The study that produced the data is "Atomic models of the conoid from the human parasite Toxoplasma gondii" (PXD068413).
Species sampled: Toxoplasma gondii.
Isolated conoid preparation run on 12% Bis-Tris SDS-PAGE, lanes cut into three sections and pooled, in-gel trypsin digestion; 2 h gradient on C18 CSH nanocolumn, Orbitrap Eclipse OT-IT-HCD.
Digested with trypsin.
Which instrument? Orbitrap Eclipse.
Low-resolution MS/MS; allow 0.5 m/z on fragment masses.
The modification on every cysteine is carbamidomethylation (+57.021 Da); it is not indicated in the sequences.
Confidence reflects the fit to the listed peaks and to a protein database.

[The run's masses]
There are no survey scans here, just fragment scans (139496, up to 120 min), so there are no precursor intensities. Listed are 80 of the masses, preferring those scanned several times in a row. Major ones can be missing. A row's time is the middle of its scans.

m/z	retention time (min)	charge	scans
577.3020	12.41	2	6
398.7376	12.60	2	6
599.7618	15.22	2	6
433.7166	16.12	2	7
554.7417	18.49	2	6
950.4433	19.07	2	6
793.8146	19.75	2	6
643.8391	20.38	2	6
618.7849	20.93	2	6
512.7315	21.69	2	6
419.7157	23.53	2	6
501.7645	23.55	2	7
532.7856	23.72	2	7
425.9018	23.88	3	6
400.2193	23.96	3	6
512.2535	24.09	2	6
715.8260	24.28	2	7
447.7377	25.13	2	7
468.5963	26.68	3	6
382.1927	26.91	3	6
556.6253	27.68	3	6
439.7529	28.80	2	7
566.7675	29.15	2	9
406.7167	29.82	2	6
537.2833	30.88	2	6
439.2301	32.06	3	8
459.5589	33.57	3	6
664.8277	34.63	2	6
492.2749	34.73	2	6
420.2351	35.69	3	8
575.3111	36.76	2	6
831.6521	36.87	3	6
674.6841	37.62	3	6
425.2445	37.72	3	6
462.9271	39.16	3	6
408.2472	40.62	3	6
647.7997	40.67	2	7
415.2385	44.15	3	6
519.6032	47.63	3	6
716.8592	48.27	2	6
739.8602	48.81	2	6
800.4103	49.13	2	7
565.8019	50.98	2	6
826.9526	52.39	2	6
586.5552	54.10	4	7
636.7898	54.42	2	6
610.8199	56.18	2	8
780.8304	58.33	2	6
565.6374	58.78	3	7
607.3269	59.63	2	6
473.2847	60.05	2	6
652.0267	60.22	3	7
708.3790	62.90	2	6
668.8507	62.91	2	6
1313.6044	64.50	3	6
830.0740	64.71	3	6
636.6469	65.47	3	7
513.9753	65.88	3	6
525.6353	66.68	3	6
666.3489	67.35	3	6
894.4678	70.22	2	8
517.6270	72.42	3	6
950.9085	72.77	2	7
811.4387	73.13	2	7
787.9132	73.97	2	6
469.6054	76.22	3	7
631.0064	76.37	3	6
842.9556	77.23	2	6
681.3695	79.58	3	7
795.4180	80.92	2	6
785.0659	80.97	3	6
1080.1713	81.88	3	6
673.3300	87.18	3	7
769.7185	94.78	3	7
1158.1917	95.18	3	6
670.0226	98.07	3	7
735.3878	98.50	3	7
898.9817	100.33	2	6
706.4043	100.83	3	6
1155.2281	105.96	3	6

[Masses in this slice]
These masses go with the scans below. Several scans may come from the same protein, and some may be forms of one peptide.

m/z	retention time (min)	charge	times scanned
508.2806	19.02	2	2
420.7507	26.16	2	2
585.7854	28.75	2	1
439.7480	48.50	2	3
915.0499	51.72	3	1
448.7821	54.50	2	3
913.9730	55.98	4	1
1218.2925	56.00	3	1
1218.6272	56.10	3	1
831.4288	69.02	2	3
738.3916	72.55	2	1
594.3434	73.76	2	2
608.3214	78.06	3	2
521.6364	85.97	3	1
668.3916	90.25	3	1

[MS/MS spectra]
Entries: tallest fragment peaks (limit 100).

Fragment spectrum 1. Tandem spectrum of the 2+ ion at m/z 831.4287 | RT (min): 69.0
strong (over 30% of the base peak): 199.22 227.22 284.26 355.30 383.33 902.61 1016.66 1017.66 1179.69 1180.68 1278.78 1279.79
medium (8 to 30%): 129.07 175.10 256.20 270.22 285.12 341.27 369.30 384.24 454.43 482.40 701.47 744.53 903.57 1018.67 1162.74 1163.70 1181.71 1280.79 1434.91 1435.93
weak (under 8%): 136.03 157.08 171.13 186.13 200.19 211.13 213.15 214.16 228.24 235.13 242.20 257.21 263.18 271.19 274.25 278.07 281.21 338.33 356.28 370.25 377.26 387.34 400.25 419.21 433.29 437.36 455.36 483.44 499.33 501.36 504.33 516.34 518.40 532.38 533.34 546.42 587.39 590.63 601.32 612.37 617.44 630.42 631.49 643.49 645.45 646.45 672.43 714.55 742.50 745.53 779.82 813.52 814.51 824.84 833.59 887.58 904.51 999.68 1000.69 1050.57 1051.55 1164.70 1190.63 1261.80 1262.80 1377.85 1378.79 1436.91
Leading candidate: NVADVIYSVPAGDSVR, 90%
Protein: Protein phosphatase 2C domain-containing protein (TGME49_202610, S8GEE0)
Ion assignments:
immonium Y 136.03
y1-H2O 157.08
y1 175.10
a2 186.13
b2 214.16
y2-H2O 256.20
y2 274.25
b4-NH3 383.33
b4-NH3 13C 384.24
b4 400.25
b5-NH3 482.40
b5-NH3 13C 483.44
b5 499.33
b6 612.37
y7 701.47
y9 887.58
y10 1050.57
y10 13C 1051.55
y11 1163.70
y11 13C 1164.70

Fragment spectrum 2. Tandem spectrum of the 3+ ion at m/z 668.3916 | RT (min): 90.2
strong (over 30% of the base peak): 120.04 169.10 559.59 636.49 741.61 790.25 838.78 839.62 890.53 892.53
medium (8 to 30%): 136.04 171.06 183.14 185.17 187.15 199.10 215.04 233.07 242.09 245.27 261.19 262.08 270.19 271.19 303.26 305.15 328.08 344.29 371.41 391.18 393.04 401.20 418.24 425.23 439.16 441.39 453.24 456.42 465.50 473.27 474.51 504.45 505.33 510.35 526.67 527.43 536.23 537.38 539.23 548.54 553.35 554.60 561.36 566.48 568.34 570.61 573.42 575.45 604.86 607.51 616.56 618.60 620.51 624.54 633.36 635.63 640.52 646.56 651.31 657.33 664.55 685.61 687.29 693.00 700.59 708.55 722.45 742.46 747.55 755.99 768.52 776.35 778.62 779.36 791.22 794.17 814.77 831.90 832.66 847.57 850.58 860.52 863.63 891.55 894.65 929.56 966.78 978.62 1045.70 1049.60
Leading candidate: VDLPPPTILKPVELWTGK, 70% / something unlisted, 30%
Protein: DNA-directed RNA polymerase subunit (POLR3A, A0A125YX49), if the peptide is right
Ion assignments:
a2 or y2-NH3 187.15
b2 215.04
y3 305.15
b3 328.08
b4 425.23
y15(3+) 559.59
y12(2+) 693.00
b13(2+) 700.59
y13(2+) 741.61
y14(2+) 790.25
y15(2+) 838.78
y8 929.56

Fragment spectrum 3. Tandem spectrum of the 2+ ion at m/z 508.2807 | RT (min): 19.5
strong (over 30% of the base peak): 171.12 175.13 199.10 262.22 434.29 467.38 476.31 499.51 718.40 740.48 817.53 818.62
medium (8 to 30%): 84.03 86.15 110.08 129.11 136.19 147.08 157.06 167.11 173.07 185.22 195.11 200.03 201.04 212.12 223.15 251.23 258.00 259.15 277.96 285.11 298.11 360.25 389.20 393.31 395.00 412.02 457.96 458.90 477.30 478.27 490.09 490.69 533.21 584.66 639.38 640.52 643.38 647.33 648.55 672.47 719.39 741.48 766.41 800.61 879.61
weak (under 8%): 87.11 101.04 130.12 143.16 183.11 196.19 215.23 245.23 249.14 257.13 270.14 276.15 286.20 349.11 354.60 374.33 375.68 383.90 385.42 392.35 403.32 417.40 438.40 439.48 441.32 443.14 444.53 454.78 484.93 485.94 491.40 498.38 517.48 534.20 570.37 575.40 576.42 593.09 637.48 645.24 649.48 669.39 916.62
Leading candidate: VVVANVGDSR, 99%
Protein: Protein phosphatase 2C domain-containing protein (TGME49_202610, S8GEE0)
Ion assignments:
y1-H2O 157.06
a2 171.12
y1 175.13
b2 199.10
y2-NH3 245.23
y2 262.22
b3 298.11
y4 434.29
y9(2+) 458.90
prec-H2O(2+) 499.51
y5 533.21
y5 13C 534.20
b7 639.38
y6 647.33
y7 718.40
y7 13C 719.39
y8 817.53
y8 13C 818.62
y9 916.62

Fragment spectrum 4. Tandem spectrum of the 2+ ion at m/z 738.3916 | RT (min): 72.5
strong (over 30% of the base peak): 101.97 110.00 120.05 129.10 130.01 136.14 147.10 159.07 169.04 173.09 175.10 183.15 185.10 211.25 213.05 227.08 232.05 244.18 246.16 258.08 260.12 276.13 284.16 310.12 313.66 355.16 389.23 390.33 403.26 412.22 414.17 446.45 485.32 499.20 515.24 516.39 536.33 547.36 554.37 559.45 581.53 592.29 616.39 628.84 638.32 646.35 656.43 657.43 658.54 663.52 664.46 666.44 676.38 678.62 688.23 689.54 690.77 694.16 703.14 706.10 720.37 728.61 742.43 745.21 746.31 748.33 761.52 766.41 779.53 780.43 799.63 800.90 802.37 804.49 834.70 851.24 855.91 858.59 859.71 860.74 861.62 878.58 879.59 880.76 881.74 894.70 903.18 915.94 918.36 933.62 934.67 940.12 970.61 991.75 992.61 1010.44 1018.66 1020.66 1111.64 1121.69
Leading candidate: APDAGSTGVIAFIEK, 99%
Protein: Protein phosphatase 2C domain-containing protein (TGME49_202610, S8GEE0)
Ion assignments:
immonium F 120.05
y1 147.10
b2 169.04
y2 276.13
b3 284.16
b4 355.16
y3 389.23
b5 412.22
b6 499.20
y4 536.33
b8 657.43
y6 720.37
y11 1121.69

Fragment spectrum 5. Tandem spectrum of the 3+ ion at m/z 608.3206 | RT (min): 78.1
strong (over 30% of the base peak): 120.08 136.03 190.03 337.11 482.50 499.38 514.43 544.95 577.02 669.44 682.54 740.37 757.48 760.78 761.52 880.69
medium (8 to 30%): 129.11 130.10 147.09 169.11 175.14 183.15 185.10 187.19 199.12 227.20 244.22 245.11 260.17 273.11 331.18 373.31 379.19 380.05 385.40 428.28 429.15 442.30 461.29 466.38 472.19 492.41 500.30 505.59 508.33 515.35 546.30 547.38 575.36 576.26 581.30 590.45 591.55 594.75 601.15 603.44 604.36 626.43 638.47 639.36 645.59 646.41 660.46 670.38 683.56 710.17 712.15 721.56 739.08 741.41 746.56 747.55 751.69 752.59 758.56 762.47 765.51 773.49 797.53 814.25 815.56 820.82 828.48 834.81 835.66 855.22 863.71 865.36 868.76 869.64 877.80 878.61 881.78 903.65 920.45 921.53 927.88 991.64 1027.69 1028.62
Leading candidate: no peptide assigned

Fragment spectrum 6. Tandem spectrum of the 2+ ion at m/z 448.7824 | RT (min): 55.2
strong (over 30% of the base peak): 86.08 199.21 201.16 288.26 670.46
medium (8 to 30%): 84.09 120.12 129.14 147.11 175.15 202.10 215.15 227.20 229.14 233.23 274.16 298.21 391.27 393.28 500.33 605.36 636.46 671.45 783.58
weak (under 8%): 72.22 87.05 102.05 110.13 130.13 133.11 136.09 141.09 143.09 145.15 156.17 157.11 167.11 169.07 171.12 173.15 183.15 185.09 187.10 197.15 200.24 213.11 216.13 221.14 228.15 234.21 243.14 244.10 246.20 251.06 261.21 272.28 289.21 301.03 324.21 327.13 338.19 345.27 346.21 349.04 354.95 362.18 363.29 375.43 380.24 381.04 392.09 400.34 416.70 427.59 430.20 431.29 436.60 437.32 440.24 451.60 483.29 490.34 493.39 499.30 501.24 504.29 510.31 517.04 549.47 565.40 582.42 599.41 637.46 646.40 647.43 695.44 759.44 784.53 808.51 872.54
Leading candidate: IIAVPDIR, 98%
Protein: Protein phosphatase 2C domain-containing protein (TGME49_202610, S8GEE0)
Ion assignments:
immonium V 72.22
y1 175.15
a2 199.21
b2 227.20
y2 288.26
b3 298.21
y4-NH3 483.29
y4 500.33
y4 13C 501.24
y5 599.41
y6 670.46
y6 13C 671.45
y7 783.58
y7 13C 784.53

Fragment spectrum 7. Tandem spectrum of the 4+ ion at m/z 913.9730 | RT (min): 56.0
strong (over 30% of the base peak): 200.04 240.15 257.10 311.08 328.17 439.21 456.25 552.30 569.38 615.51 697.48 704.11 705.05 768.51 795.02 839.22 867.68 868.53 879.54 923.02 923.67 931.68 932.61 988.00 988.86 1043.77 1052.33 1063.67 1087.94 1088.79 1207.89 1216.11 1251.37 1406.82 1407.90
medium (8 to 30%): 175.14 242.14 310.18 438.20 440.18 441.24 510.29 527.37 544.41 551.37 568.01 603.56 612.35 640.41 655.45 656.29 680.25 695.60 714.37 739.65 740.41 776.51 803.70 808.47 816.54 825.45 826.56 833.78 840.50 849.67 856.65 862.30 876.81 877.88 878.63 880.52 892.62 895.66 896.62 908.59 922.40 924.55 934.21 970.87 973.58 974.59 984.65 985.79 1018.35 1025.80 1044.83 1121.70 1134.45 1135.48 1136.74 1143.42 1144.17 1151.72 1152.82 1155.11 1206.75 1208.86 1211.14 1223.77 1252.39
Leading candidate: QQAQLQQAQQAQQAQLQGAQAPSTHQLQAQLQR, 99%
Protein: AP2 domain transcription factor AP2XI-3 (AP2XI3, S8ERW4)
Ion assignments:
y1 175.14
b2-NH3 240.15
b2 257.10
b3-H2O 310.18
b3 328.17
b4-NH3 439.21
b4 456.25
y4-NH3 527.37
y4 544.41
b5-H2O 551.37
b5-NH3 552.30
b5 569.38
y5 615.51
y11(2+) 655.45
b6 697.48
y12(2+) 704.11
y13(2+) 739.65
y21(3+) 768.51
y14(2+) 803.70
b7-NH3 808.47
b7 825.45
y15(2+) 839.22
y7 856.65
y16(2+) 867.68
b16(2+) or b8 896.62
y17(2+) 931.68
y8 984.65
y18(2+) 988.00
y19(2+) 1052.33
y20(2+) 1087.94
y9 1121.70
y21(2+) 1151.72
b23(2+) or y22(2+) 1216.11
b11 1223.77
y23(2+) 1251.37
y12 1406.82
y12 13C 1407.90

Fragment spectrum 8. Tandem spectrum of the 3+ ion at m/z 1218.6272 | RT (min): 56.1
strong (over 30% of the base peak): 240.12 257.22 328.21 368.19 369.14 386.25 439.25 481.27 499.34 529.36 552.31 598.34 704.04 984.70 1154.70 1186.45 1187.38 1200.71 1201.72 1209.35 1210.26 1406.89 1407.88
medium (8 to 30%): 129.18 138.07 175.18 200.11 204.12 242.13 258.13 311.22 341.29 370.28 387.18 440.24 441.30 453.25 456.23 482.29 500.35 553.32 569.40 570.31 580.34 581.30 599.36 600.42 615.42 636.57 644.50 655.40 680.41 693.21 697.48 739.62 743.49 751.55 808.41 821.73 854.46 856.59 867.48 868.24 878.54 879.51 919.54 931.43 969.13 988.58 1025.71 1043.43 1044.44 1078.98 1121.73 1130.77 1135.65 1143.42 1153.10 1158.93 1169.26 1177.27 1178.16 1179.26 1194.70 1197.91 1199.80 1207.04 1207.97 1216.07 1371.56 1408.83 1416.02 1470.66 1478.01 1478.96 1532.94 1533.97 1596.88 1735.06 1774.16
Leading candidate: QQAQLQQAQQAQQAQLQGAQAPSTHQLQAQLQR with an M+1 precursor, 85% / something unlisted, 15%
Protein: AP2 domain transcription factor AP2XI-3 (AP2XI3, S8ERW4)
Ion assignments:
y1 175.18
b2-NH3 240.12
b2 257.22
b3-NH3 311.22
b3 328.21
b4-NH3 439.25
b4 456.23
b5 569.40
y5 615.42
y11(2+) 655.40
b6-NH3 680.41
b6 697.48
y12(2+) 704.04
y13(2+) 739.62
y6 743.49
b7-NH3 808.41
y7 856.59
y16(2+) 867.48
b8-H2O 878.54
y8 984.70
y9 1121.73
b10-NH3 1135.65
y22(2+) or b23(2+) 1216.07
y12 1406.89
y12 13C 1407.88
y13 1478.01
b14-H2O 1532.94
b14-H2O 13C 1533.97

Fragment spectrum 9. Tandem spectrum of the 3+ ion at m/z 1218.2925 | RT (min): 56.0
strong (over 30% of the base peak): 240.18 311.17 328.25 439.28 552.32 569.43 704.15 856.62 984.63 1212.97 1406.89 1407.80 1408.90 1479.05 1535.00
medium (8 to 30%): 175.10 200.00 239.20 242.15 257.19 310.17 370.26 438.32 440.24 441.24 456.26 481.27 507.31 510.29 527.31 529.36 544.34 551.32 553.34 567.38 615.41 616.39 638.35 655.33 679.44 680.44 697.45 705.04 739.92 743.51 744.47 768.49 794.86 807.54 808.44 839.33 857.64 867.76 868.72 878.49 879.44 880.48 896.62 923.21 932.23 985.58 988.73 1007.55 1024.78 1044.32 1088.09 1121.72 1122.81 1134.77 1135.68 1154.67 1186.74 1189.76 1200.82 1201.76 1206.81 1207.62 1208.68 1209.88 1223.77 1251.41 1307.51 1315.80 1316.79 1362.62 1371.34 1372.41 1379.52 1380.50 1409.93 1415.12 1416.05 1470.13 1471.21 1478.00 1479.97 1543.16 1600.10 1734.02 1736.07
Same neutral mass as scan 7, at another charge and at about the same time. The peaks in common include scan 7's y7, y8, y9, y12, y12(2+), y16(2+), y21(3+) and y23(2+).
Leading candidate: QQAQLQQAQQAQQAQLQGAQAPSTHQLQAQLQR, 99%
Protein: AP2 domain transcription factor AP2XI-3 (AP2XI3, S8ERW4)
Ion assignments:
y1 175.10
b2-H2O 239.20
b2-NH3 240.18
b2 257.19
b3-NH3 311.17
b3 328.25
b4-H2O 438.32
b4-NH3 439.28
b4-NH3 13C 440.24
b4 456.26
y4 544.34
b5 569.43
y5 615.41
b6-H2O 679.44
b6-NH3 680.44
b6 697.45
y12(2+) 704.15
y6 743.51
y21(3+) 768.49
b7-H2O 807.54
y7 856.62
y7 13C 857.64
y16(2+) 867.76
b8 or b16(2+) 896.62
y8 984.63
y8 13C 985.58
b9-NH3 1007.55
b19(2+) 1024.78
y9 1121.72
y9 13C 1122.81
b10-NH3 1135.68
b11 1223.77
y23(2+) 1251.41
y25(2+) 1379.52
y12 1406.89
y12 13C 1407.80
y26(2+) 1415.12
y13 1478.00
y27(2+) 1479.05
y28(2+) 1543.16
y16 1734.02

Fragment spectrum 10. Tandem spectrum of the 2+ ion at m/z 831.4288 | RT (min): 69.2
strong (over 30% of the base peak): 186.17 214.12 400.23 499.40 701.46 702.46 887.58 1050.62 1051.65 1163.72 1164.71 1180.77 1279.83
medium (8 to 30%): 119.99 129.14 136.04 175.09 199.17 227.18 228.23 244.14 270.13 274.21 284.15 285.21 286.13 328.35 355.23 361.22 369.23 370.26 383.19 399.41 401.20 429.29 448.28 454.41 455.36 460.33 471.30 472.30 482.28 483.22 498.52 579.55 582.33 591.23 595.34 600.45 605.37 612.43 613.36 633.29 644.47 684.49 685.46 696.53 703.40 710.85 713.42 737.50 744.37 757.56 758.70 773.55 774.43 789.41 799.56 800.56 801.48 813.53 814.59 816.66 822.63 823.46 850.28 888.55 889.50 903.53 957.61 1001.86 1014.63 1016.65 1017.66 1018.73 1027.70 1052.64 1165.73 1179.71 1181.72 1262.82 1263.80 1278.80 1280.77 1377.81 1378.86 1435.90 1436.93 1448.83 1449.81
The same precursor as scan 1 and at about the same time. The peaks in common include that scan's b5, b6, y1, y2, y7, y9, y10 and y11.
Leading candidate: NVADVIYSVPAGDSVR, 99%
Protein: Protein phosphatase 2C domain-containing protein (TGME49_202610, S8GEE0)
Ion assignments:
immonium Y 136.04
y1 175.09
a2 186.17
b2 214.12
y2 274.21
b3 285.21
y3 361.22
b4-NH3 383.19
b4 400.23
b4 13C 401.20
a5 471.30
b5-NH3 482.28
b5 499.40
b6-NH3 595.34
b6 612.43
b6 13C 613.36
y7 701.46
b7-H2O 757.56
y8 800.56
y8 13C 801.48
prec-H2O(2+) 822.63
y9 887.58
y9 13C 888.55
y10 1050.62
y10 13C 1051.65
y11 1163.72
y11 13C 1164.71
y12 1262.82
y12 13C 1263.80
y13 1377.81
y13 13C 1378.86
y14 1448.83

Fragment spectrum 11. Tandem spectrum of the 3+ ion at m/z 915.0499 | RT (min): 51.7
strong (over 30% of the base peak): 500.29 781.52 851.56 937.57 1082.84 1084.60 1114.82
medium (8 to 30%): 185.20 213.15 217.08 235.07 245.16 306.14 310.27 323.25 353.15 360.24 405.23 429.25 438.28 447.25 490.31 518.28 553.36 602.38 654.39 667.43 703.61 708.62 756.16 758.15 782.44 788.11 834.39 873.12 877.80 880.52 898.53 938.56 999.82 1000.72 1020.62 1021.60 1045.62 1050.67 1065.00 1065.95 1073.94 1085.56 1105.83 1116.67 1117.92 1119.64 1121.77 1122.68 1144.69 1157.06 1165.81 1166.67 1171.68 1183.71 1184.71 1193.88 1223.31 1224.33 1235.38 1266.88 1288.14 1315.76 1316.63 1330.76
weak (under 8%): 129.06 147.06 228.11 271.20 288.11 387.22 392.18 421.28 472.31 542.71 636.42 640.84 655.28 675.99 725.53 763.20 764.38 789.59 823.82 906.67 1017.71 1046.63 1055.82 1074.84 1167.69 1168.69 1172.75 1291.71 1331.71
Leading candidate: IGGADSDEDEDDEDLYSIRDEQEK, 90%
Protein: Protein phosphatase 2C domain-containing protein (TGME49_202610, S8GEE0)
Ion assignments:
y1-H2O 129.06
y1 147.06
b3 228.11
a4 271.20
y3-NH3 387.22
y10(2+) 640.84
y12(2+) 763.20
y14(2+) or y23(3+) 877.80
y16(2+) 999.82
b20(2+) 1105.83
y19(2+) 1165.81
y20(2+) 1223.31
y23(2+) 1315.76

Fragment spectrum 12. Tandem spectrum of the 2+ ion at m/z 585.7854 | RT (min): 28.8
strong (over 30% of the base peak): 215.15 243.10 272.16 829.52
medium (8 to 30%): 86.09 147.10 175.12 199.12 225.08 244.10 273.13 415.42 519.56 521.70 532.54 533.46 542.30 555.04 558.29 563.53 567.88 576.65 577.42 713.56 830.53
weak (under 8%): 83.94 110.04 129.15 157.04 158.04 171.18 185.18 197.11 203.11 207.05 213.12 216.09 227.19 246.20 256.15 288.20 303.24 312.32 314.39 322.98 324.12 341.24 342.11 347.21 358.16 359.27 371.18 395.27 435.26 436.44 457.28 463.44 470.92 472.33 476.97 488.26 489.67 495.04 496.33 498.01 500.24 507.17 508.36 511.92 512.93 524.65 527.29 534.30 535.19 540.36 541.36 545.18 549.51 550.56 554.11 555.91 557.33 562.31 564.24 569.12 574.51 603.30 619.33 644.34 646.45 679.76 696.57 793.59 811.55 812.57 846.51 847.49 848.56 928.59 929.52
Leading candidate: EIVPEDTDPR, 99%
Protein: Protein phosphatase 2C domain-containing protein (TGME49_202610, S8GEE0)
Ion assignments:
immonium L/I 86.09
y1 175.12
a2 215.15
b2-H2O 225.08
b2 243.10
y2 272.16
b3 342.11
y7(2+) 415.42
y4 488.26
prec-H2O(2+) 576.65
y5 603.30
y7 829.52
y7 13C 830.53

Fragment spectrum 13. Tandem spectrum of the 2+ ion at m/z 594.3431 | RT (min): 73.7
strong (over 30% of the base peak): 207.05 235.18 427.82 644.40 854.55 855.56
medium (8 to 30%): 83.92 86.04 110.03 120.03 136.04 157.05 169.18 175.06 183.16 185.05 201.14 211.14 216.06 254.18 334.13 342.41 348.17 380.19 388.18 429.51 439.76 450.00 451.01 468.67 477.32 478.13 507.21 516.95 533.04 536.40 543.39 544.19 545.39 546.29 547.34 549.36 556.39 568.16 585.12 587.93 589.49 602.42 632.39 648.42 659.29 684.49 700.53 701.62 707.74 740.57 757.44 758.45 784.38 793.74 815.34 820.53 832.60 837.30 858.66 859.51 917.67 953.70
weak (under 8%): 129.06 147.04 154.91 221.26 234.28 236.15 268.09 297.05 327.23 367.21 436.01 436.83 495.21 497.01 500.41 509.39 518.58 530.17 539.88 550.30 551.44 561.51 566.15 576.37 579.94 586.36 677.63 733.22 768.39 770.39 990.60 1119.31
Leading candidate: SFVPLVEQLR, 99%
Protein: Protein phosphatase 2C domain-containing protein (TGME49_202610, S8GEE0)
Ion assignments:
immonium L/I 86.04
immonium F 120.03
y1 175.06
a2 207.05
b2 235.18
b3 334.13
y7(2+) 427.82
y8(2+) 477.32
y4 545.39
y4 13C 546.29
y5 644.40
y6 757.44
y7 854.55
y7 13C 855.56
y8 953.70

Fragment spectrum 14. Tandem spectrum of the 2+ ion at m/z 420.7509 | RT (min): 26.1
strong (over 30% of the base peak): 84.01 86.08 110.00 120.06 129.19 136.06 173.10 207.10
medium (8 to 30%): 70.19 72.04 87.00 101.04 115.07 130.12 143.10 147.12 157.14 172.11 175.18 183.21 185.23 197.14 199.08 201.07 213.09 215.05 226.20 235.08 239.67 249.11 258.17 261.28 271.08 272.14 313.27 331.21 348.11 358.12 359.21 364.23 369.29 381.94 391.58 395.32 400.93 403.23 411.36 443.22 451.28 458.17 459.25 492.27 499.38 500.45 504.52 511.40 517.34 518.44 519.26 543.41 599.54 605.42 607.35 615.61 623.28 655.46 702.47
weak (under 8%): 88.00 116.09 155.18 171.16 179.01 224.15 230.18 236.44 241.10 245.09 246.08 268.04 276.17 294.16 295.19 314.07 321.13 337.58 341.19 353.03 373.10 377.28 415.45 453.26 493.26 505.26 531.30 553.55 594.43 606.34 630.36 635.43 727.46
Leading candidate: unknown

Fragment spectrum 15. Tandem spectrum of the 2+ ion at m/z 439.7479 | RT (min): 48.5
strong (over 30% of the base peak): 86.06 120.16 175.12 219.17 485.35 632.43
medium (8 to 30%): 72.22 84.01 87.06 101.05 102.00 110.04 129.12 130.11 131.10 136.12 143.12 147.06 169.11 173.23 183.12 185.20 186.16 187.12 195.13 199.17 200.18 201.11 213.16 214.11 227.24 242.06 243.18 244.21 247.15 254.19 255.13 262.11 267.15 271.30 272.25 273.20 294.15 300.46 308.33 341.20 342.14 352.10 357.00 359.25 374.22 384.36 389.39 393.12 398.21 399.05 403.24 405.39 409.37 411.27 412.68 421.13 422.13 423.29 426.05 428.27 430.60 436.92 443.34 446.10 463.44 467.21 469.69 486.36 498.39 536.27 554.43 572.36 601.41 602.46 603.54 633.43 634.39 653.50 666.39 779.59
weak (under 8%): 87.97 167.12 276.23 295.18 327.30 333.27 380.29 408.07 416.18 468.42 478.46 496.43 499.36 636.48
Leading candidate: VFFGGVPR, 99%
Protein: Protein phosphatase 2C domain-containing protein (TGME49_202610, S8GEE0)
Ion assignments:
immonium F 120.16
y1 175.12
a2 219.17
b2 247.15
y2-H2O 254.19
y2 272.25
y4 428.27
y5 485.35
y5 13C 486.36
y6 632.43
y6 13C 633.43

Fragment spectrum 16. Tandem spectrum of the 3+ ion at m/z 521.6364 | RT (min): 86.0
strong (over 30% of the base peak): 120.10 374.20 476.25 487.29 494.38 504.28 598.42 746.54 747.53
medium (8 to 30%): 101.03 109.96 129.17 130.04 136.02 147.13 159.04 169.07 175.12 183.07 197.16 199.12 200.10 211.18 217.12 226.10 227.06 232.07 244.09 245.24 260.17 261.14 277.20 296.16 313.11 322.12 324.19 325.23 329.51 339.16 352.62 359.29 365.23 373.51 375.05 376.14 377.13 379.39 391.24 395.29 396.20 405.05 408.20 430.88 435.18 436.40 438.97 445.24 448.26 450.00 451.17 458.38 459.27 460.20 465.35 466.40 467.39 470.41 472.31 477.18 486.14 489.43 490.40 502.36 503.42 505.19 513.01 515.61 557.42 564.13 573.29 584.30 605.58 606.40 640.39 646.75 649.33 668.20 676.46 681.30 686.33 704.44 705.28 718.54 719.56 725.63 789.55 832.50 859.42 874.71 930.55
Leading candidate: EQHVPLLPFEILK, 99%
Protein: DNA-directed RNA polymerase subunit (POLR3A, A0A125YX49)
Ion assignments:
immonium F 120.10
y1-H2O 129.17
y1 147.13
y6(2+) 374.20
b3 395.29
b4-H2O 476.25
y8(2+) 487.29
b4 494.38
y4 502.36
b6 704.44
b6 13C 705.28
y6 746.54
y6 13C 747.53

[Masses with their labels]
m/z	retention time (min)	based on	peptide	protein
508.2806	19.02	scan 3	VVVANVGDSR	Protein phosphatase 2C domain-containing protein (S8GEE0)
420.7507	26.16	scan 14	no label	-
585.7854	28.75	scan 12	EIVPEDTDPR	Protein phosphatase 2C domain-containing protein (S8GEE0)
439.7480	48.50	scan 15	VFFGGVPR	Protein phosphatase 2C domain-containing protein (S8GEE0)
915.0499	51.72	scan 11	IGGADSDEDEDDEDLYSIRDEQEK	Protein phosphatase 2C domain-containing protein (S8GEE0)
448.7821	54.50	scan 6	IIAVPDIR	Protein phosphatase 2C domain-containing protein (S8GEE0)
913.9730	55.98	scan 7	QQAQLQQAQQAQQAQLQGAQAPSTHQLQAQLQR	AP2XI3
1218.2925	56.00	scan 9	QQAQLQQAQQAQQAQLQGAQAPSTHQLQAQLQR	AP2XI3
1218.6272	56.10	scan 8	QQAQLQQAQQAQQAQLQGAQAPSTHQLQAQLQR with an M+1 precursor	AP2XI3
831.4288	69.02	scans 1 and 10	NVADVIYSVPAGDSVR	Protein phosphatase 2C domain-containing protein (S8GEE0)
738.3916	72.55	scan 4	APDAGSTGVIAFIEK	Protein phosphatase 2C domain-containing protein (S8GEE0)
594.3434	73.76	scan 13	SFVPLVEQLR	Protein phosphatase 2C domain-containing protein (S8GEE0)
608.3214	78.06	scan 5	no label	-
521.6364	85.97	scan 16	EQHVPLLPFEILK	POLR3A
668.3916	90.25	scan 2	VDLPPPTILKPVELWTGK (uncertain)	POLR3A, if the peptide is right

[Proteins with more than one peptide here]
- Scans 1, 3, 4, 6, 10, 11, 12, 13 and 15: 8 peptides of Protein phosphatase 2C domain-containing protein (TGME49_202610, S8GEE0). These scans cover residues 429-452, 548-562, 575-594, 645-654, 689-696, 725-732 and 759-774 of its 852 residues.